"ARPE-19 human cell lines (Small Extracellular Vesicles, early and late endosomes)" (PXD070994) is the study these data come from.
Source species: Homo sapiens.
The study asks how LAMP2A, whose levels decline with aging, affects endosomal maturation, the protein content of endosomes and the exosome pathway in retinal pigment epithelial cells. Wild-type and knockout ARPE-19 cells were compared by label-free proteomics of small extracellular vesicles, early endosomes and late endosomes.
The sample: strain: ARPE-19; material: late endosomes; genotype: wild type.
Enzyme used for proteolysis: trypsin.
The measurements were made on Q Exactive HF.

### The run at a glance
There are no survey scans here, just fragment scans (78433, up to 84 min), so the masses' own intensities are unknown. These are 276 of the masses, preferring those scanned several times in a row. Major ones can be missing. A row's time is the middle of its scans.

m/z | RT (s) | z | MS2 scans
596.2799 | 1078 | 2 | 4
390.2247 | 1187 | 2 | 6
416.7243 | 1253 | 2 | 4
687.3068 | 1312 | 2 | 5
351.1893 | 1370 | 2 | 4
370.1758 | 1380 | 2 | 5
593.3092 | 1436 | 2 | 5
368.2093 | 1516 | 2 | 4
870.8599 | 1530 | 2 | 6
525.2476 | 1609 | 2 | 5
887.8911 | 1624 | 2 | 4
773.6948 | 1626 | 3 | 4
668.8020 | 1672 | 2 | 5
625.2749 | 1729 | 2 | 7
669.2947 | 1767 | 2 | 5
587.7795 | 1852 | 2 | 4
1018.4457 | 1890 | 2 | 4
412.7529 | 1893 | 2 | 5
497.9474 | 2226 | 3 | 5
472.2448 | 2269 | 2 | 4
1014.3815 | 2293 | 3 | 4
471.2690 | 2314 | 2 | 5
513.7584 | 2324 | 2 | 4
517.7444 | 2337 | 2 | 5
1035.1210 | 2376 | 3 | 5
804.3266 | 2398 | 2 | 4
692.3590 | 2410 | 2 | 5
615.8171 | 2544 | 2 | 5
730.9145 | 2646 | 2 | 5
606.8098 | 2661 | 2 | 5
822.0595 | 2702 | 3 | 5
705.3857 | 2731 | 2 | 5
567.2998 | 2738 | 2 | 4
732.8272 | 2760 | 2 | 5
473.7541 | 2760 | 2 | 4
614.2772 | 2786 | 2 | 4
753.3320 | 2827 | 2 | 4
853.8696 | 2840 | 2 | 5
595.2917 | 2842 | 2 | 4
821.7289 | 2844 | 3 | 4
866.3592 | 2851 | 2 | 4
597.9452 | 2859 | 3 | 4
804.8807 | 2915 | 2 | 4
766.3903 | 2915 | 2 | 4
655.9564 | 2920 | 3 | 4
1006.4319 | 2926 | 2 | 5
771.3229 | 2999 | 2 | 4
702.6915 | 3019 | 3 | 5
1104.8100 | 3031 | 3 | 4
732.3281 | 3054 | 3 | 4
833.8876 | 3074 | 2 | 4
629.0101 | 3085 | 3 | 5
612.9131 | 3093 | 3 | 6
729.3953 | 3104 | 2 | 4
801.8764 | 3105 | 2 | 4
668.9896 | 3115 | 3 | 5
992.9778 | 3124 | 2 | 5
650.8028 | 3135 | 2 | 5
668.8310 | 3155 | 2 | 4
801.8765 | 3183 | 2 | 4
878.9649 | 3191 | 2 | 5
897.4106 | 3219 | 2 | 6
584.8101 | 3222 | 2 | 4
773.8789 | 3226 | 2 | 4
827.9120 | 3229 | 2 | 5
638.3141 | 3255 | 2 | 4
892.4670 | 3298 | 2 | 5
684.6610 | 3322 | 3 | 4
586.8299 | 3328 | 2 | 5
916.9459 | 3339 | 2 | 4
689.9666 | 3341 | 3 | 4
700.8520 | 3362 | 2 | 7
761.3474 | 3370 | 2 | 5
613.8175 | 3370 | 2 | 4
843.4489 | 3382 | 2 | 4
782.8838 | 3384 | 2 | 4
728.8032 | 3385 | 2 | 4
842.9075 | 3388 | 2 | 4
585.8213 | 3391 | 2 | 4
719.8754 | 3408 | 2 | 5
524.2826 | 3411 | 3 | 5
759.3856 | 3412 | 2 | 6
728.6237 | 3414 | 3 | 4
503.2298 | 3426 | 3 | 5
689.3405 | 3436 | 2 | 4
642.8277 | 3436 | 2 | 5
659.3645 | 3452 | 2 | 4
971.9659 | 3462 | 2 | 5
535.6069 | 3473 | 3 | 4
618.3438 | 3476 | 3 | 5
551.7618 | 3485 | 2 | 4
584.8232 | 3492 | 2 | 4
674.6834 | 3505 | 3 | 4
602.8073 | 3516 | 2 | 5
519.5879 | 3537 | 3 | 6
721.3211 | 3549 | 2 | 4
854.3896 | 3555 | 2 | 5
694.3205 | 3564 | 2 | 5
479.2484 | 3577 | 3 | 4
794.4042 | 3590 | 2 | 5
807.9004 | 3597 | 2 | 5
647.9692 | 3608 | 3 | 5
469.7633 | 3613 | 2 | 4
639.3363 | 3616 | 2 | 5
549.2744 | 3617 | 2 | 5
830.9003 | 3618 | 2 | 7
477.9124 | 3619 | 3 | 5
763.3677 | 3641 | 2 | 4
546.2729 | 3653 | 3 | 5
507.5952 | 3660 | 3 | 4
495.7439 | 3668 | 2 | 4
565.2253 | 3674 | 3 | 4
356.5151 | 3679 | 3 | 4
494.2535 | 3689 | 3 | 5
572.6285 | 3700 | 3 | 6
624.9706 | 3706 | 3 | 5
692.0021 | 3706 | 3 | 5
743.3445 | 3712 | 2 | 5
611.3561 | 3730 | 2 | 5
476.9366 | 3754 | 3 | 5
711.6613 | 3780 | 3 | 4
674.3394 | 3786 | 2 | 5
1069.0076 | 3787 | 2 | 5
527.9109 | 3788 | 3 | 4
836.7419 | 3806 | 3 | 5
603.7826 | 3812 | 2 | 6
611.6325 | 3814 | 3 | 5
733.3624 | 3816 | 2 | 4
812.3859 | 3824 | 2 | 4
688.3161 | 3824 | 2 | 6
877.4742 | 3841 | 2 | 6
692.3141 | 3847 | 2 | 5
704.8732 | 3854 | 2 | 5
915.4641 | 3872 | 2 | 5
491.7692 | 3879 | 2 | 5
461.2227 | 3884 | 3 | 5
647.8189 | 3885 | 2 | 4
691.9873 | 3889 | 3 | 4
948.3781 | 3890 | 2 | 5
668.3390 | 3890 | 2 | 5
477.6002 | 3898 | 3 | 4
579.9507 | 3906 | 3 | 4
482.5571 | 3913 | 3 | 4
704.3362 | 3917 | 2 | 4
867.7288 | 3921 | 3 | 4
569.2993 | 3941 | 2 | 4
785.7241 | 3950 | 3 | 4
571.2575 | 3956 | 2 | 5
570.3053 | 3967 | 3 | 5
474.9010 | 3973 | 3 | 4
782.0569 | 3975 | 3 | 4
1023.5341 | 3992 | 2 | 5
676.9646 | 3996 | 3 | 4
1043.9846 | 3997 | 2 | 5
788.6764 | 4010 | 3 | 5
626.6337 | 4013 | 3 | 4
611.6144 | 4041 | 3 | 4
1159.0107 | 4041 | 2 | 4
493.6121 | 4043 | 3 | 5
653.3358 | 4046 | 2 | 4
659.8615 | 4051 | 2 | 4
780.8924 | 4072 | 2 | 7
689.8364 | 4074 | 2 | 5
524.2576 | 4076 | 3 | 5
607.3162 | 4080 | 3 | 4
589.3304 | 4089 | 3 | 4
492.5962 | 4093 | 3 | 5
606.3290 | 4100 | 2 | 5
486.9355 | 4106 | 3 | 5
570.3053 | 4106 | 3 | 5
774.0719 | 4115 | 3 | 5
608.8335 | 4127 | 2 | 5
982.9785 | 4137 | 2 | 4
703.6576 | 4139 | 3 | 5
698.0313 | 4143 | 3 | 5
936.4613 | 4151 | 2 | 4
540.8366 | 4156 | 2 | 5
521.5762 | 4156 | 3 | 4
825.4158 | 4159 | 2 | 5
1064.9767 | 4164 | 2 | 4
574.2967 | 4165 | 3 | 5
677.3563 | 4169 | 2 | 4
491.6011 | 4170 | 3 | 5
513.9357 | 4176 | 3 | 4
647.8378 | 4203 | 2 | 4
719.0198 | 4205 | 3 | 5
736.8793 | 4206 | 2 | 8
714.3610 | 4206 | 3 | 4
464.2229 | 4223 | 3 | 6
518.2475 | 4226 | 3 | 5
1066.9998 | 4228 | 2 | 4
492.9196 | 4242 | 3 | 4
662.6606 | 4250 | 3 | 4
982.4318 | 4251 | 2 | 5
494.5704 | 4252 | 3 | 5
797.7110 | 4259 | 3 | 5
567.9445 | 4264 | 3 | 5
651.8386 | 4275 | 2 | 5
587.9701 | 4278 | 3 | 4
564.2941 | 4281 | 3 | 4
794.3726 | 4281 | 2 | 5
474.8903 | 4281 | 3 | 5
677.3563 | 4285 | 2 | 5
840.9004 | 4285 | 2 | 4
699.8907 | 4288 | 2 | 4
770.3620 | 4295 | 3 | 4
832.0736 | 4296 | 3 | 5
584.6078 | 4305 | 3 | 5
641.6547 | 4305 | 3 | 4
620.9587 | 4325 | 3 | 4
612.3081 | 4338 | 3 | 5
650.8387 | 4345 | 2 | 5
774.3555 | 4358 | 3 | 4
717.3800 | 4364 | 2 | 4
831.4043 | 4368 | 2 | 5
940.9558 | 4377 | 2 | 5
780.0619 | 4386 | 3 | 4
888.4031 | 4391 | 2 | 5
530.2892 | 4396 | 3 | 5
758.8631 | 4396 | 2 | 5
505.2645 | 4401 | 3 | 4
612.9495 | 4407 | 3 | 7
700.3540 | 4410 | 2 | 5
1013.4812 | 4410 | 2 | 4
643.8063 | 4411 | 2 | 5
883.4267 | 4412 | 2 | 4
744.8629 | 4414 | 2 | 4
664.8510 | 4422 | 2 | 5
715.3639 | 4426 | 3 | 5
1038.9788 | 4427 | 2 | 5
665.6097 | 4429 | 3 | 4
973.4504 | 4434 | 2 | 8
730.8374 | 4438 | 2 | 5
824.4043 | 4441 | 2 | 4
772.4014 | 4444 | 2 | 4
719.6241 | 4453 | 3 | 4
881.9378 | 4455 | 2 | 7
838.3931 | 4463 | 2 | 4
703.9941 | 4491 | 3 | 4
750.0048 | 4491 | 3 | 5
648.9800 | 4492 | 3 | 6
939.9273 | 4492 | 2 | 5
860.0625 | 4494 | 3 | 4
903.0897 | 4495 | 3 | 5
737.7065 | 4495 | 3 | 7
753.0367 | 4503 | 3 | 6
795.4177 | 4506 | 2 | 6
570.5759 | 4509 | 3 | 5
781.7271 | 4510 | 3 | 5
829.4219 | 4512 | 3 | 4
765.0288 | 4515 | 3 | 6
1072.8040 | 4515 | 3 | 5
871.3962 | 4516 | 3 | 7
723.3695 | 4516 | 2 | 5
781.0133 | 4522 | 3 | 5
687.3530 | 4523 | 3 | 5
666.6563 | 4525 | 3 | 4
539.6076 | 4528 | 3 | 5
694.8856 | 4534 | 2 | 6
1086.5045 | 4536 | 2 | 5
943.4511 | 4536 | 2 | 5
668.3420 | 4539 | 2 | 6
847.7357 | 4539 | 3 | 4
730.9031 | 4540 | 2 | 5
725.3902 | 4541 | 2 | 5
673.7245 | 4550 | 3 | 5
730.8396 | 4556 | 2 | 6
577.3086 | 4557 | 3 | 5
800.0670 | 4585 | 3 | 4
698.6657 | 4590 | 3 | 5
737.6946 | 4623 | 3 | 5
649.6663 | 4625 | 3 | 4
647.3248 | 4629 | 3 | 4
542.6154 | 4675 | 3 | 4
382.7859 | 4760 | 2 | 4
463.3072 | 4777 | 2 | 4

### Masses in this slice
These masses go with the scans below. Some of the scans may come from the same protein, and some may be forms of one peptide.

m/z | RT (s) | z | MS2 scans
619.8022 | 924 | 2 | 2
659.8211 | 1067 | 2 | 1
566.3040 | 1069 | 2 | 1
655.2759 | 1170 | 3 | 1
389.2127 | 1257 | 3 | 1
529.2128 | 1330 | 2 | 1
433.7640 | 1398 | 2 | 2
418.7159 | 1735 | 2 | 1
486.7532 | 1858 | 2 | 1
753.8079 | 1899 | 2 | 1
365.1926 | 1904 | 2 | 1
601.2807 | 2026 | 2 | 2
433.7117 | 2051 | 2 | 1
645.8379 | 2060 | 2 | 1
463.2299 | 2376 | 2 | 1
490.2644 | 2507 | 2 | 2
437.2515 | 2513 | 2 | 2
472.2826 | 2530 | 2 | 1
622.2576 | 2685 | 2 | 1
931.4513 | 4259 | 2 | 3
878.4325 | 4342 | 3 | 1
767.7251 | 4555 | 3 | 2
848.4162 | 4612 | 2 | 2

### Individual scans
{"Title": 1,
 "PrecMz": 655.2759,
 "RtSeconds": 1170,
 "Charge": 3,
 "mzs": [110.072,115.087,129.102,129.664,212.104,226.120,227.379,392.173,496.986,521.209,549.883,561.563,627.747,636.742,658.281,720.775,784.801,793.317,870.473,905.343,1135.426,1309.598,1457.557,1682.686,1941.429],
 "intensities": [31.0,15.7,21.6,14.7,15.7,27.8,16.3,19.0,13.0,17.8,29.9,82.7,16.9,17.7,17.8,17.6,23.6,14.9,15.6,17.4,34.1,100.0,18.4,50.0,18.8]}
Peak annotations: y3 = 392.173 | y4 = 521.209 | y5 = 658.281 | y7 = 905.343 | y9 = 1135.426 | y10^2 = 636.742 | y12 = 1457.557 | y13^2 = 793.317 | y14 = 1682.686 | y14^3 = 561.563 | y10-18^2 = 627.747 | y12-17^2 = 720.775 | y13-17^2 = 784.801 | internal PQ = 226.120 | imm. H = 110.072
Candidates:
1. (pyro)-QAVPQANHTESC(cam)HEC(cam)GR (99%)
Source protein: Pleckstrin homology domain-containing family A member 7 (PLEKHA7, Q6IQ23)

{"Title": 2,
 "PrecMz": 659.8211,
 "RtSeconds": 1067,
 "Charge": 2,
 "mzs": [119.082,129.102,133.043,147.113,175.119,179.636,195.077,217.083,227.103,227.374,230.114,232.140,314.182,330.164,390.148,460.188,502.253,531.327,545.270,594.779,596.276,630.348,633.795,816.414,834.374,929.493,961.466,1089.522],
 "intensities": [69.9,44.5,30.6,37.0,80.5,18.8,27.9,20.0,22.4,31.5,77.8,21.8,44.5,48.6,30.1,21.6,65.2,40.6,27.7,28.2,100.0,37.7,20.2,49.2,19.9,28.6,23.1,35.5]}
Peak annotations: y1 = 147.113 | y4 = 502.253 | y5 = 630.348 | y7 = 816.414 | y8 = 929.493 | y9 = 1089.522 | y9^2 = 545.270 | b2 = 230.114 | b3 = 390.148 | y1-18 = 129.102 | internal C(cam)IAD = 460.188 | imm. C(cam) = 133.043
Candidates:
1. TQC(cam)IADKPEEK (99%)
Source protein: Latent-transforming growth factor beta-binding protein 3 (LTBP3, Q9NS15)

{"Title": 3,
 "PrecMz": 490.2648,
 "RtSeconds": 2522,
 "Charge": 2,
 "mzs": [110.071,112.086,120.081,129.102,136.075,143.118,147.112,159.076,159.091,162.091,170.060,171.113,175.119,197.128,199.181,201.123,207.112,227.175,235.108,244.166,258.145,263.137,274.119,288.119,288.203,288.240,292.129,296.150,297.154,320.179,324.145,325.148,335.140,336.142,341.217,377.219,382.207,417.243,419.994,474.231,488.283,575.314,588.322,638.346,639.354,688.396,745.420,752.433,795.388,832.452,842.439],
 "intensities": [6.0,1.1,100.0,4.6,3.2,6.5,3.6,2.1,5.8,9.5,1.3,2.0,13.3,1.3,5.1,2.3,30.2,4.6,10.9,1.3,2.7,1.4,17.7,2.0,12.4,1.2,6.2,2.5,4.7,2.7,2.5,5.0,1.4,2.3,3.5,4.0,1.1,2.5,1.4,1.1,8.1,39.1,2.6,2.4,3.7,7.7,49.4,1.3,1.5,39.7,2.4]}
Peak annotations: y1 = 175.119 | y2 = 288.203 | y3 = 417.243 | y4 = 488.283 | y5 = 575.314 | y6 = 688.396 | y7 = 745.420 | y8 = 832.452 | b2 = 235.108 | b3 = 292.129 | b3-18 = 274.119 | b5-18 = 474.231 | a2 = 207.112 | internal GL-28 = 143.118 | internal SA = 159.076 | internal GL = 171.113 | internal LS = 201.123 | internal SGL = 258.145 | internal SAE = 288.119 | imm. R-17 = 112.086 | imm. F = 120.081
Candidates:
1. FSGLSAELR (99%)
Source protein: ATP-binding cassette sub-family A member 2 (ABCA2, Q9BZC7)

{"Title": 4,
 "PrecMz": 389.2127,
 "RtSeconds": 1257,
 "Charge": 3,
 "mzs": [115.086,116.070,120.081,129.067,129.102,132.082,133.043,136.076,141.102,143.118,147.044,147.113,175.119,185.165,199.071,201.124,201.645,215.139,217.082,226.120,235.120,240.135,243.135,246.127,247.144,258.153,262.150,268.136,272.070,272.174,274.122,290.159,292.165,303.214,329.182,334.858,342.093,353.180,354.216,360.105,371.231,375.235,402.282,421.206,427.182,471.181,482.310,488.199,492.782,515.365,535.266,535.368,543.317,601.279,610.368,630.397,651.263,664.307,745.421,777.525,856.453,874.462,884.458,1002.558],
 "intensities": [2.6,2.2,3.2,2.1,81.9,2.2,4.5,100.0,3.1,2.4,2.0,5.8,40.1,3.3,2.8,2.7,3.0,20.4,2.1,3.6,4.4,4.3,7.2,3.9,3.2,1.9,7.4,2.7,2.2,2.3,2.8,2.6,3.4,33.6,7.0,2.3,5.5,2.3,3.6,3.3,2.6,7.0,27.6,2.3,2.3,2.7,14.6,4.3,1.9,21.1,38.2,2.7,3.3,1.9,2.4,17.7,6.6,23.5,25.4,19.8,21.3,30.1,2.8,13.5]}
Peak annotations: y1 = 175.119 | y2 = 303.214 | y3 = 402.282 | y3^2 = 201.645 | y4 = 515.365 | y5 = 630.397 | y6 = 745.421 | y7 = 874.462 | y8 = 1002.558 | y8^3 = 334.858 | b2 = 292.165 | b3 = 421.206 | b5 = 651.263 | y7-18 = 856.453 | y8-18^2 = 492.782 | internal EDD-18 = 342.093 | internal EDD = 360.105 | internal KEDD = 488.199 | imm. Y = 136.076
Candidates:
1. YKEDDLVKR (99%)
Source protein: Mechanosensitive cation channel TMEM63B (TMEM63B, Q5T3F8)

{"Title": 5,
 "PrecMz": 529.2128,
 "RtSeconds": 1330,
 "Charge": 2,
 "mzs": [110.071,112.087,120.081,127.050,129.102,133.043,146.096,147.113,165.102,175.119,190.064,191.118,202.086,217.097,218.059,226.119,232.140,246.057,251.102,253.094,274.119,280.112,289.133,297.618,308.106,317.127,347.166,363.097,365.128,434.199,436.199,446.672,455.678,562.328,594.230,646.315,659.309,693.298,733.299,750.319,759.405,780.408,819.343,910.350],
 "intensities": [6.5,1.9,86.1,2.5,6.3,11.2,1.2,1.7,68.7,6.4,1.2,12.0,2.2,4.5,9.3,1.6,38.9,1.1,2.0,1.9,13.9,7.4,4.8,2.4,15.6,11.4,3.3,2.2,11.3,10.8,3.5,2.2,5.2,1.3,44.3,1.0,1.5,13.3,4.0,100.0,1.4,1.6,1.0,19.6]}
Peak annotations: y1 = 175.119 | y2 = 232.140 | y3 = 347.166 | y4 = 434.199 | y5 = 594.230 | y5^2 = 297.618 | y6 = 693.298 | y7 = 750.319 | y8 = 910.350 | y8^2 = 455.678 | b2 = 308.106 | b3 = 365.128 | y7-17 = 733.299 | y8-18^2 = 446.672 | a2 = 280.112 | internal C(cam)G-28 = 190.064 | internal C(cam)G = 218.059 | internal C(cam)GV = 317.127 | internal C(cam)SD = 363.097 | imm. R-17 = 112.087 | imm. F = 120.081 | imm. C(cam) = 133.043
Candidates:
1. FC(cam)GVC(cam)SDGR (99%)
Source protein: CCN family member 3 (CCN3, P48745)

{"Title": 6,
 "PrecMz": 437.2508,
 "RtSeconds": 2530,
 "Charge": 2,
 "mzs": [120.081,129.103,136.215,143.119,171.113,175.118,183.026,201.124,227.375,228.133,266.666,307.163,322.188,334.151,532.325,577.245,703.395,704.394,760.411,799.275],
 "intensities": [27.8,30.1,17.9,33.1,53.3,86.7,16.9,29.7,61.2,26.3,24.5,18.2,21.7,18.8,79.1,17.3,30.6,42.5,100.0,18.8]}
Peak annotations: y1 = 175.118 | y2 = 322.188 | y4 = 532.325 | y4^2 = 266.666 | y6 = 703.395 | y7 = 760.411 | b2 = 171.113 | b3 = 228.133 | a2 = 143.119 | imm. F = 120.081
Candidates:
1. LGGNPLFR (99%)
Source protein: ATP-binding cassette sub-family A member 2 (ABCA2, Q9BZC7)

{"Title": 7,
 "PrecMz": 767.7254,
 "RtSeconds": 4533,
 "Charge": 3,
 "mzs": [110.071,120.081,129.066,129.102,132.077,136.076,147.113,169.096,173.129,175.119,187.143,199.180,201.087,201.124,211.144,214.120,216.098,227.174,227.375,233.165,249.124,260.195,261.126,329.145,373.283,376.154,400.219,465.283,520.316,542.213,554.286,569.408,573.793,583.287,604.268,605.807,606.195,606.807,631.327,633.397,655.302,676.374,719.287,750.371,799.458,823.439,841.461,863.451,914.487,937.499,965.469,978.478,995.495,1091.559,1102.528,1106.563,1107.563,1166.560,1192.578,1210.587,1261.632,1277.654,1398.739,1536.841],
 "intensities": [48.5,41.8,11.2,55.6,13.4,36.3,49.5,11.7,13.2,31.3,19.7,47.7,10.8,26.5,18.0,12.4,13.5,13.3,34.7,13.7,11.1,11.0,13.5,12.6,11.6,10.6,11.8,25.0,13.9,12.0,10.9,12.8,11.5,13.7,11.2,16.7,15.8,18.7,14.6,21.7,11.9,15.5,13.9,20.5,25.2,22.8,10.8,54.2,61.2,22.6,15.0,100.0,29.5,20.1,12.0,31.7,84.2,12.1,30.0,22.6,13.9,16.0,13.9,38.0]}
Peak annotations: none
Candidates: not identified

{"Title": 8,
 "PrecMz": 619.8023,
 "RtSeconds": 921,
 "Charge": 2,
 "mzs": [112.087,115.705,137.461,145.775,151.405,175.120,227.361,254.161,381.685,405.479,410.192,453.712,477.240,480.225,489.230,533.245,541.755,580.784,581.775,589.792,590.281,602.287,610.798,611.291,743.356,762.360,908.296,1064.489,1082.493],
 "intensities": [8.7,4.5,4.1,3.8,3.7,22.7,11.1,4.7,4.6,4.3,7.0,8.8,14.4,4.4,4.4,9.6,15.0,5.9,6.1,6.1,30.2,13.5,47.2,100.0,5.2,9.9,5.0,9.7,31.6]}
Peak annotations: y1 = 175.120 | y5 = 477.240 | y7 = 743.356 | y11 = 1082.493 | y11^2 = 541.755 | b2 = 254.161 | b7 = 762.360 | b7^2 = 381.685 | b8^2 = 410.192 | b9^2 = 453.712 | b10^2 = 489.230 | b11 = 1064.489 | y11-17^2 = 533.245 | b10-18^2 = 480.225 | p-18^2 = 610.798 | p-17^2 = 611.291 | imm. R-17 = 112.087
Candidates:
1. RPGANHEGSASR (99%)
Source protein: Zinc transporter ZIP1 (SLC39A1, Q9NY26)

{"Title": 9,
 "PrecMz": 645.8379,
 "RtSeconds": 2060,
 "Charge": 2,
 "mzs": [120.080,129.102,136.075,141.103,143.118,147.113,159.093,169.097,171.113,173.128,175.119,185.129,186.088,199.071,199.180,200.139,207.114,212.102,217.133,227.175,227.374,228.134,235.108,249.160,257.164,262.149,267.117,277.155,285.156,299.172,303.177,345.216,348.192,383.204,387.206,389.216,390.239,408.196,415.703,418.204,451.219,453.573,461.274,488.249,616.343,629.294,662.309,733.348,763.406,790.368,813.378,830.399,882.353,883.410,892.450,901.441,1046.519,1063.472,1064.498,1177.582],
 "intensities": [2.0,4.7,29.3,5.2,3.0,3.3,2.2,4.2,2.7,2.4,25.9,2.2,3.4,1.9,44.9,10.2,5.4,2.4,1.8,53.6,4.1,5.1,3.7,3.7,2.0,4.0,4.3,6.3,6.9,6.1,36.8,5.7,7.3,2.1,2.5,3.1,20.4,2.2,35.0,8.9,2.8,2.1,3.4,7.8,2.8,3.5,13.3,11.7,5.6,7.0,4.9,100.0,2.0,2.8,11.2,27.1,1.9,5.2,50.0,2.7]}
Peak annotations: y1 = 175.119 | y3 = 389.216 | y6 = 662.309 | y7 = 733.348 | y8 = 830.399 | y8^2 = 415.703 | y9 = 901.441 | y9^2 = 451.219 | y10 = 1064.498 | y11 = 1177.582 | b2 = 227.175 | b3 = 390.239 | b4 = 461.274 | y8-17 = 813.378 | a2 = 199.180 | internal AP-28 = 141.103 | internal AP = 169.097 | internal YA-28 = 207.114 | internal YA = 235.108 | internal LY-28 = 249.160 | internal LY = 277.155 | internal LYA = 348.192 | imm. Y = 136.075
Candidates:
1. ILYAPAGSEVDR (99%)
Source protein: ATP-binding cassette sub-family A member 2 (ABCA2, Q9BZC7)

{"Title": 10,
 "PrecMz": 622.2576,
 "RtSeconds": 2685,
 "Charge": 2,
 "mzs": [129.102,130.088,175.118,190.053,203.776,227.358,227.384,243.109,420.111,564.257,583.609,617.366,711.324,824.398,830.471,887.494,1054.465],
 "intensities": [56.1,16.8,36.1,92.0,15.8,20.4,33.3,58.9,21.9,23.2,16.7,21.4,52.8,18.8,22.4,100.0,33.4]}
Peak annotations: y1 = 175.118 | y4 = 564.257 | y5 = 711.324 | y6 = 824.398 | y8 = 1054.465 | b1 = 190.053 | b3 = 420.111
Candidates:
1. (ac)-M(ox)DDIFTQC(cam)R (99%)
Source protein: Scaffold protein ILK (ILK, Q13418)

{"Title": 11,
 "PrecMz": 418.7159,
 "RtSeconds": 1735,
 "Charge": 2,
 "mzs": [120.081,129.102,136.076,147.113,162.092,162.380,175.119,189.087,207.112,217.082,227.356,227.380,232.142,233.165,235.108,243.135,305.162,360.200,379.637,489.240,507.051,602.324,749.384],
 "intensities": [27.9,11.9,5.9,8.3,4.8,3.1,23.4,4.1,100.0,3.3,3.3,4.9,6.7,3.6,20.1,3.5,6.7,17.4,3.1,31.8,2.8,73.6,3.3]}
Peak annotations: y1 = 175.119 | y2 = 232.142 | y3 = 360.200 | y4 = 489.240 | y5 = 602.324 | y6 = 749.384 | b2 = 235.108 | a2 = 207.112 | internal LE = 243.135 | imm. F = 120.081
Candidates:
1. SFLEQGR (99%)
Source protein: ATP-binding cassette sub-family A member 2 (ABCA2, Q9BZC7)

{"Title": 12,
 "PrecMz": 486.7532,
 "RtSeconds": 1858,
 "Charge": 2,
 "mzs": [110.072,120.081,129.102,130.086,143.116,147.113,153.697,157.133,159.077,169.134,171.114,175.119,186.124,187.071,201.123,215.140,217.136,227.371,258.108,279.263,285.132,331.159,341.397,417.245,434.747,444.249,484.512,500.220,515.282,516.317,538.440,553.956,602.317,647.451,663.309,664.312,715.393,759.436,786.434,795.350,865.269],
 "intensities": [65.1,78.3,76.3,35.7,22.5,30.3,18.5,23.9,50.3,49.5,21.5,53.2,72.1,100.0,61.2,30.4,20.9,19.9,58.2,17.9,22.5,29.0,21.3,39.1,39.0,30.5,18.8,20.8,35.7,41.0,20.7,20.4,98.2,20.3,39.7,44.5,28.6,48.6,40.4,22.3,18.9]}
Peak annotations: y1 = 147.113 | y3 = 331.159 | y4 = 444.249 | y5 = 515.282 | y6 = 602.317 | y7 = 715.393 | y8 = 786.434 | b2 = 187.071 | b3 = 258.108 | y1-18 = 129.102 | y1-17 = 130.086 | a2 = 159.077
Candidates:
1. GEALSALD(-h2o)SK (65%)
2. GEALSALDS(-h2o)K (25%)
The peaks do not settle the modification site.
Source protein: Vesicle-trafficking protein SEC22b (SEC22B, O75396)

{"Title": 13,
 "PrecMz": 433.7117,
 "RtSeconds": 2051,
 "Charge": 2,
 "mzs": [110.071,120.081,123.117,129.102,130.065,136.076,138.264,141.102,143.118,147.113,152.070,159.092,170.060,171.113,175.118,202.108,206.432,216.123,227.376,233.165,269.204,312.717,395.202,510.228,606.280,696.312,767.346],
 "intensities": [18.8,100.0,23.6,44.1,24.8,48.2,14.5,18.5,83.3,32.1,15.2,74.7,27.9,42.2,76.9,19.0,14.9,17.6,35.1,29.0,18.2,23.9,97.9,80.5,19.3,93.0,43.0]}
Peak annotations: y1 = 175.118 | y3 = 395.202 | y4 = 510.228 | y5 = 696.312 | y6 = 767.346 | b2 = 171.113 | a2 = 143.118 | imm. Y = 136.076 | imm. W = 159.092
Candidates:
1. VAWDYGR (99%)
Source protein: Mechanosensitive cation channel TMEM63B (TMEM63B, Q5T3F8)

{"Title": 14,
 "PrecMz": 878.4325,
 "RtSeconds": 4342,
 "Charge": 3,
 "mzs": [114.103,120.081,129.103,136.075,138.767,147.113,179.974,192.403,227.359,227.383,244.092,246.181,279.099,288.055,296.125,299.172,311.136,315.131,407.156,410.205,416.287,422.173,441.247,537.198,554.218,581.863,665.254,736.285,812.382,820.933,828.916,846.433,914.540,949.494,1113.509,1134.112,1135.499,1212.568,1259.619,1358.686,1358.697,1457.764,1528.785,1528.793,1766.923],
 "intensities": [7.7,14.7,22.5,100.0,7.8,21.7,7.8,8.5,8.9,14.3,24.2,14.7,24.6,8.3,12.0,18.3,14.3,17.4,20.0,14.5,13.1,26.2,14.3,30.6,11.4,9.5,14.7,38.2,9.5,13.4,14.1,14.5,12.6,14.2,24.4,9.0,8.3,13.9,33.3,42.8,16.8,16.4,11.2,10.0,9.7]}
Peak annotations: y1 = 147.113 | y2 = 246.181 | y4 = 416.287 | y9 = 914.540 | y12 = 1259.619 | y13 = 1358.686 | y14 = 1457.764 | y15 = 1528.793 | y18^2 = 949.494 | b3 = 422.173 | b4 = 537.198 | b5 = 665.254 | b6 = 736.285 | y1-18 = 129.103 | internal DQ = 244.092 | internal YD = 279.099 | internal QAV = 299.172 | internal FY = 311.136 | internal DQA = 315.131 | internal YDQ = 407.156 | internal QALQ = 441.247 | imm. F = 120.081 | imm. Y = 136.075
Candidates:
1. (pyro)-QFYDQALQQAVVDDDANNAKAVVK (99%)
Source protein: CD81 antigen (CD81, P60033)

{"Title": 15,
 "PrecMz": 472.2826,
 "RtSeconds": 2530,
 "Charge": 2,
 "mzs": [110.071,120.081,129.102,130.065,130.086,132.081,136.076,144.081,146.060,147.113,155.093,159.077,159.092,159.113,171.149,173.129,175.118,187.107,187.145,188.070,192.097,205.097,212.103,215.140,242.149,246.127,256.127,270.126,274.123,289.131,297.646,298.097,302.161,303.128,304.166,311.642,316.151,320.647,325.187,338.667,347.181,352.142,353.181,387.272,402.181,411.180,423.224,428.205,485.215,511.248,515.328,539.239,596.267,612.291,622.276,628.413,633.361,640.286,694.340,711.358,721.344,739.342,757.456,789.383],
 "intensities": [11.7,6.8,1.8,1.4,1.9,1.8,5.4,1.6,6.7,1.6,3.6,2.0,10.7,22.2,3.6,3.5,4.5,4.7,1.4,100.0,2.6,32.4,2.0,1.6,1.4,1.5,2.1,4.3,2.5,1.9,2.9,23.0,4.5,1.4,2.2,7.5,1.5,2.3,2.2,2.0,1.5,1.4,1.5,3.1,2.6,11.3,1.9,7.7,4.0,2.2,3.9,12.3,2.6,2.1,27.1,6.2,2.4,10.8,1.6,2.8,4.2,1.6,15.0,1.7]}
Peak annotations: y1 = 175.118 | y3 = 387.272 | y4 = 515.328 | y5 = 628.413 | y6 = 757.456 | b2 = 187.107 | b3 = 316.151 | a2 = 159.113
Candidates:
1. SVELQLVR (90%)
Source protein: Vacuolar protein sorting-associated protein 26C (VPS26C, O14972)

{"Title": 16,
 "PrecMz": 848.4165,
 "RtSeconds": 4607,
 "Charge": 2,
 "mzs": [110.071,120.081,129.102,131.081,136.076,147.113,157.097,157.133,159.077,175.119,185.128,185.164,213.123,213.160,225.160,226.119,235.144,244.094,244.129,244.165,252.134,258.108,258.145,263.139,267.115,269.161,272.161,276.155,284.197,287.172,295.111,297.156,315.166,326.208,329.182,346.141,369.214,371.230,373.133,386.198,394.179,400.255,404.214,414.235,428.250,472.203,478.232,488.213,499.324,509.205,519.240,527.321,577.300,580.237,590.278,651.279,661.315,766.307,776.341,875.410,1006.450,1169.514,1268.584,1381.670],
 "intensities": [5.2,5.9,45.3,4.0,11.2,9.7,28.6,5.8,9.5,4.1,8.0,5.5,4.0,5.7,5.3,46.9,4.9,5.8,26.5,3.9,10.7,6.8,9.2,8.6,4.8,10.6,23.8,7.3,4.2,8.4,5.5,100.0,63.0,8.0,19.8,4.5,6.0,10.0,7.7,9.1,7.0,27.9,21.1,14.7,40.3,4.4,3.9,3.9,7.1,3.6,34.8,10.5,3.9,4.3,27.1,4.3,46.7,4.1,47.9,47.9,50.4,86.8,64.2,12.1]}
Peak annotations: y1 = 147.113 | y2 = 276.155 | y3 = 404.214 | y4 = 519.240 | y5 = 590.278 | y6 = 661.315 | y7 = 776.341 | y8 = 875.410 | y9 = 1006.450 | y10 = 1169.514 | y11 = 1268.584 | y12 = 1381.670 | b2 = 157.097 | b3 = 244.129 | b4 = 315.166 | b5 = 428.250 | b6 = 527.321 | y2-18 = 258.145 | b3-18 = 226.119 | b4-18 = 297.156 | a2 = 129.102 | a4 = 287.172 | a5 = 400.255 | a6 = 499.324 | internal SA-28 = 131.081 | internal AI-28 = 157.133 | internal SA = 159.077 | internal AI = 185.128 | internal IV-28 = 185.164 | internal IV = 213.160 | internal VY-28 = 235.144 | internal DQ = 244.094 | internal QE = 258.108 | internal VY = 263.139 | internal YM-28 = 267.115 | internal SAI = 272.161 | internal AIV = 284.197 | internal YM = 295.111 | internal MVD = 346.141 | internal VSAI = 371.230 | internal DQE = 373.133 | internal VYM = 394.179 | internal YMVD = 509.205 | imm. Y = 136.076
Candidates:
1. GVSAIVYMVDAADQEK (99%)
Source protein: ADP-ribosylation factor-like protein 8A (ARL8A, Q96BM9)

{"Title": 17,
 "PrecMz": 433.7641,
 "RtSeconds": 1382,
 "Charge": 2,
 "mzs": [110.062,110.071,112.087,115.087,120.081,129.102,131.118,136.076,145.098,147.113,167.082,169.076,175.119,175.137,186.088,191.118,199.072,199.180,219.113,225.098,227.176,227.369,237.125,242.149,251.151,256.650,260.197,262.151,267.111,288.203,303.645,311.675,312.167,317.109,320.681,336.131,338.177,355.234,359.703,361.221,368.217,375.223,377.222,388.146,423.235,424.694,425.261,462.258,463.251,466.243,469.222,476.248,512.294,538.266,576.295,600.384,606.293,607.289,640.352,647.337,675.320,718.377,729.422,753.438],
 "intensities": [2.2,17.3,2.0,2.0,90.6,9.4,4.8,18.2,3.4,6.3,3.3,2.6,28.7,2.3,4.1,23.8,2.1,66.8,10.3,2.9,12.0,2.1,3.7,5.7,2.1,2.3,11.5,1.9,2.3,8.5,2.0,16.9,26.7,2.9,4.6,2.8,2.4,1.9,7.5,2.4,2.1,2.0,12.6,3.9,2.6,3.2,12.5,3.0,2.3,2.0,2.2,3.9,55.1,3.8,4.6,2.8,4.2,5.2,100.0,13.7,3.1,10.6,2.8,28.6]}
Peak annotations: y1 = 175.119 | y2 = 288.203 | y3 = 425.261 | y4 = 512.294 | y4^2 = 256.650 | y5 = 640.352 | y5^2 = 320.681 | y6 = 753.438 | y6^2 = 377.222 | b2 = 227.176 | b3 = 355.234 | y5-18^2 = 311.675 | y5-17^2 = 312.167 | y6-18^2 = 368.217 | a2 = 199.180 | internal SH = 225.098 | internal LQ = 242.149 | internal HL = 251.151 | internal LQSH = 466.243 | imm. H = 110.071 | imm. R-17 = 112.087
Candidates:
1. LLQSHLR (99%)
Source protein: Zinc transporter ZIP1 (SLC39A1, Q9NY26)
Probably mixed in: FAANSDLK, charge 2, m/z 433.23; its peaks: y1 = 147.113 | b2 = 219.113 | y2 = 260.197 | y3 = 375.223 | y4 = 462.258 | y5 = 576.295 | y6 = 647.337 | y7 = 718.377

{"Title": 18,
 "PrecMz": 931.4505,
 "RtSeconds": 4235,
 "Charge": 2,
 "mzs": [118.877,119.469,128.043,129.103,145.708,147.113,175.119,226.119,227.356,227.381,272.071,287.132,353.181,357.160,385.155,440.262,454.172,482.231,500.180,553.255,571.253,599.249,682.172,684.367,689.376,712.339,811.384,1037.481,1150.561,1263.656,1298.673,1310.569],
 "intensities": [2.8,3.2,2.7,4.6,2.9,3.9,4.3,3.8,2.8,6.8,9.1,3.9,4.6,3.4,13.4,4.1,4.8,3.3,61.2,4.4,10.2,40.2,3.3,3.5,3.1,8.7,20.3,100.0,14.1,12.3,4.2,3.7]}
Peak annotations: y1 = 175.119 | y4 = 440.262 | y7 = 811.384 | y9 = 1037.481 | y10 = 1150.561 | y11 = 1263.656 | b2 = 272.071 | b3 = 385.155 | b4 = 500.180 | b5 = 599.249 | b6 = 712.339 | a3 = 357.160 | a5 = 571.253
Candidates:
1. C(cam)Q(-nh3)LDVLLPEPNC(cam)PAPR (75%)
Source protein: CCN family member 3 (CCN3, P48745), if the peptide is right

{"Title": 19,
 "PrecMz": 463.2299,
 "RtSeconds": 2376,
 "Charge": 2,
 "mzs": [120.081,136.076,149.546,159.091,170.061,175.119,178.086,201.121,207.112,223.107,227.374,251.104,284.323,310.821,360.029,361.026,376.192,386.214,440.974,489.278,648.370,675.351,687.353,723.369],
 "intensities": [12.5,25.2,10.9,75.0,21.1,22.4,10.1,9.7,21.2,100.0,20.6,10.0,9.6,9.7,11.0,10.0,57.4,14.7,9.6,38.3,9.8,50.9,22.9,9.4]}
Peak annotations: y1 = 175.119 | y4 = 376.192 | y5 = 489.278 | y6 = 675.351 | b2 = 251.104 | a2 = 223.107 | imm. Y = 136.076 | imm. W = 159.091
Candidates:
1. SYWLGSGR (98%)
Source protein: ATP-binding cassette sub-family A member 2 (ABCA2, Q9BZC7)

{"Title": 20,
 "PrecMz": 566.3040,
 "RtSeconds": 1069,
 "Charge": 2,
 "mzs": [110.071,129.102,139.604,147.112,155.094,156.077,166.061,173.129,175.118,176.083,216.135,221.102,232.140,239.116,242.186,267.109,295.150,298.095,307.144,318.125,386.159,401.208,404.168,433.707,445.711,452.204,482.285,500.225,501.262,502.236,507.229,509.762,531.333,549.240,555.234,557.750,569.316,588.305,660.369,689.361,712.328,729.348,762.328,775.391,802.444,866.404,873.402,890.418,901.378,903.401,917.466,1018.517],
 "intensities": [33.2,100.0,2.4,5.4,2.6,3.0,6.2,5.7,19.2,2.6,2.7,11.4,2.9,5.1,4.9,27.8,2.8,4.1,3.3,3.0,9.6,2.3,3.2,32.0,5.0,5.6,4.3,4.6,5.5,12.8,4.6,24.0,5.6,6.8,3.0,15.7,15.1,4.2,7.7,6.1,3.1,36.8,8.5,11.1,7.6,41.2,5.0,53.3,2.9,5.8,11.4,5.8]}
Peak annotations: y1 = 147.112 | y4 = 531.333 | y5 = 660.369 | y6 = 775.391 | y7 = 890.418 | y7^2 = 445.711 | y8 = 1018.517 | y8^2 = 509.762 | b2 = 242.186 | y1-18 = 129.102 | y3-17 = 401.208 | y7-17 = 873.402
Candidates:
1. IKDDEIRDK (99%)
Source protein: Mechanosensitive cation channel TMEM63B (TMEM63B, Q5T3F8)

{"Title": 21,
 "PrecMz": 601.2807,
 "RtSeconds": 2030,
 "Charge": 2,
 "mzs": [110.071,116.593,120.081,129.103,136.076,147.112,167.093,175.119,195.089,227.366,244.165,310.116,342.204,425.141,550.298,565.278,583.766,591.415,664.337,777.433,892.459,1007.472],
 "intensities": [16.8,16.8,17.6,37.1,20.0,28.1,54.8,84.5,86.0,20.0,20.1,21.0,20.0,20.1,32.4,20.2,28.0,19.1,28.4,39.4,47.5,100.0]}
Peak annotations: y1 = 175.119 | y4 = 565.278 | y5 = 664.337 | y6 = 777.433 | y7 = 892.459 | y8 = 1007.472 | b2 = 195.089 | b3 = 310.116 | b4 = 425.141 | a2 = 167.093 | imm. H = 110.071 | imm. F = 120.081
Candidates:
1. GHDDIVNFER (99%)
Source protein: Pleckstrin homology domain-containing family A member 7 (PLEKHA7, Q6IQ23)

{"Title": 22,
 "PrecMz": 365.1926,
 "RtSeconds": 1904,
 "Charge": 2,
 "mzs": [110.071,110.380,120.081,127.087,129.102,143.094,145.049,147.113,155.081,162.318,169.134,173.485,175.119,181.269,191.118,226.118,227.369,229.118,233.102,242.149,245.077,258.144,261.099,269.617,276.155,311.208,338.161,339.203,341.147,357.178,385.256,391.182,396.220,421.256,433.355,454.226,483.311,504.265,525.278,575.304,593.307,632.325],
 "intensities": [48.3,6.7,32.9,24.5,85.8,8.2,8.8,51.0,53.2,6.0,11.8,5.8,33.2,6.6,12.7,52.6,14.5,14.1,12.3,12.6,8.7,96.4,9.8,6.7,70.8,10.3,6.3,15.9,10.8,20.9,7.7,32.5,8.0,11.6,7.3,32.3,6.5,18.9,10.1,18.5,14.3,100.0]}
Peak annotations: y1 = 147.113 | y2 = 276.155 | y3 = 391.182 | y4 = 504.265 | y5 = 575.304 | y6 = 632.325 | b2 = 155.081 | b3 = 226.118 | b4 = 339.203 | b5 = 454.226 | y1-18 = 129.102 | y2-18 = 258.144 | a2 = 127.087 | a4 = 311.208 | internal LD = 229.118 | internal GAL = 242.149 | internal DE = 245.077 | internal GALD = 357.178
Candidates:
1. PGALDEK (99%)
Source protein: ADP-ribosylation factor-like protein 8A (ARL8A, Q96BM9)

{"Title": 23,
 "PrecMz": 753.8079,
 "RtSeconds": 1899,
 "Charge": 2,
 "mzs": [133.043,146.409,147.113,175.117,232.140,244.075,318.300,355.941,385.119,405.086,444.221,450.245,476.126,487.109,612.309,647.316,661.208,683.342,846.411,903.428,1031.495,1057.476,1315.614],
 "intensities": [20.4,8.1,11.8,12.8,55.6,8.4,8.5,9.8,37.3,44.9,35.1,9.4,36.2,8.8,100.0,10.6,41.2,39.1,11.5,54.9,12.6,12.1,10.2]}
Peak annotations: y1 = 175.117 | y2 = 232.140 | y4 = 444.221 | y6 = 612.309 | y7 = 683.342 | y8 = 846.411 | y9 = 903.428 | y10 = 1031.495 | b3 = 405.086 | b4 = 476.126 | b6 = 661.208 | imm. C(cam) = 133.043
Candidates:
1. C(pyrocam)TC(cam)AQGYAPAPDGR (75%)
Source protein: Latent-transforming growth factor beta-binding protein 3 (LTBP3, Q9NS15), if the peptide is right

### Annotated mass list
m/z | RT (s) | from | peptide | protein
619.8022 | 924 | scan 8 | RPGANHEGSASR | SLC39A1
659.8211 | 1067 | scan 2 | TQC(cam)IADKPEEK | LTBP3
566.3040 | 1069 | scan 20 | IKDDEIRDK | TMEM63B
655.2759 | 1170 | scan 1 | (pyro)-QAVPQANHTESC(cam)HEC(cam)GR | PLEKHA7
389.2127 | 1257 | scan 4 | YKEDDLVKR | TMEM63B
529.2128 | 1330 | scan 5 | FC(cam)GVC(cam)SDGR | CCN3
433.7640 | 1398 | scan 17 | LLQSHLR | SLC39A1
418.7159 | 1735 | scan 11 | SFLEQGR | ABCA2
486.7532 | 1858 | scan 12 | GEALSALD(-h2o)SK (site uncertain) | SEC22B
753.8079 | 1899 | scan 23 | C(pyrocam)TC(cam)AQGYAPAPDGR (uncertain) | LTBP3, if the peptide is right
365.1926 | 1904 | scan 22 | PGALDEK | ARL8A
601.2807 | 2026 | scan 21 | GHDDIVNFER | PLEKHA7
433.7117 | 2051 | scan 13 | VAWDYGR | TMEM63B
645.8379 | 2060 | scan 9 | ILYAPAGSEVDR | ABCA2
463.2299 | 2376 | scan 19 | SYWLGSGR | ABCA2
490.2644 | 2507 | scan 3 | FSGLSAELR | ABCA2
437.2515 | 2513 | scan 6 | LGGNPLFR | ABCA2
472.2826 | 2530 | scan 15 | SVELQLVR | VPS26C
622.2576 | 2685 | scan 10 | (ac)-M(ox)DDIFTQC(cam)R | ILK
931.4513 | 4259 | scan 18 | C(cam)Q(-nh3)LDVLLPEPNC(cam)PAPR (uncertain) | CCN3, if the peptide is right
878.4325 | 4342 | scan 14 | (pyro)-QFYDQALQQAVVDDDANNAKAVVK | CD81
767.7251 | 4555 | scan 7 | unassigned | -
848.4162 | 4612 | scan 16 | GVSAIVYMVDAADQEK | ARL8A

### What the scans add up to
- Scans 1 and 21: 2 peptides of Pleckstrin homology domain-containing family A member 7 (PLEKHA7, Q6IQ23). These scans cover residues 299-315 and 328-337 of its 1121 residues.
- Scans 3, 6, 9, 11 and 19: 5 peptides of ATP-binding cassette sub-family A member 2 (ABCA2, Q9BZC7). These scans cover residues 216-223, 279-287, 459-470, 501-507 and 934-941 of its 2435 residues.
- Scans 4, 13 and 20: 3 peptides of Mechanosensitive cation channel TMEM63B (TMEM63B, Q5T3F8). These scans cover residues 65-71, 135-143 and 232-240 of its 832 residues.
- Scans 8 and 17: 2 peptides of Zinc transporter ZIP1 (SLC39A1, Q9NY26). These scans cover residues 54-65 and 229-235 of its 324 residues.
- Scans 16 and 22: 2 peptides of ADP-ribosylation factor-like protein 8A (ARL8A, Q96BM9). These scans cover residues 88-103 and 135-141 of its 186 residues.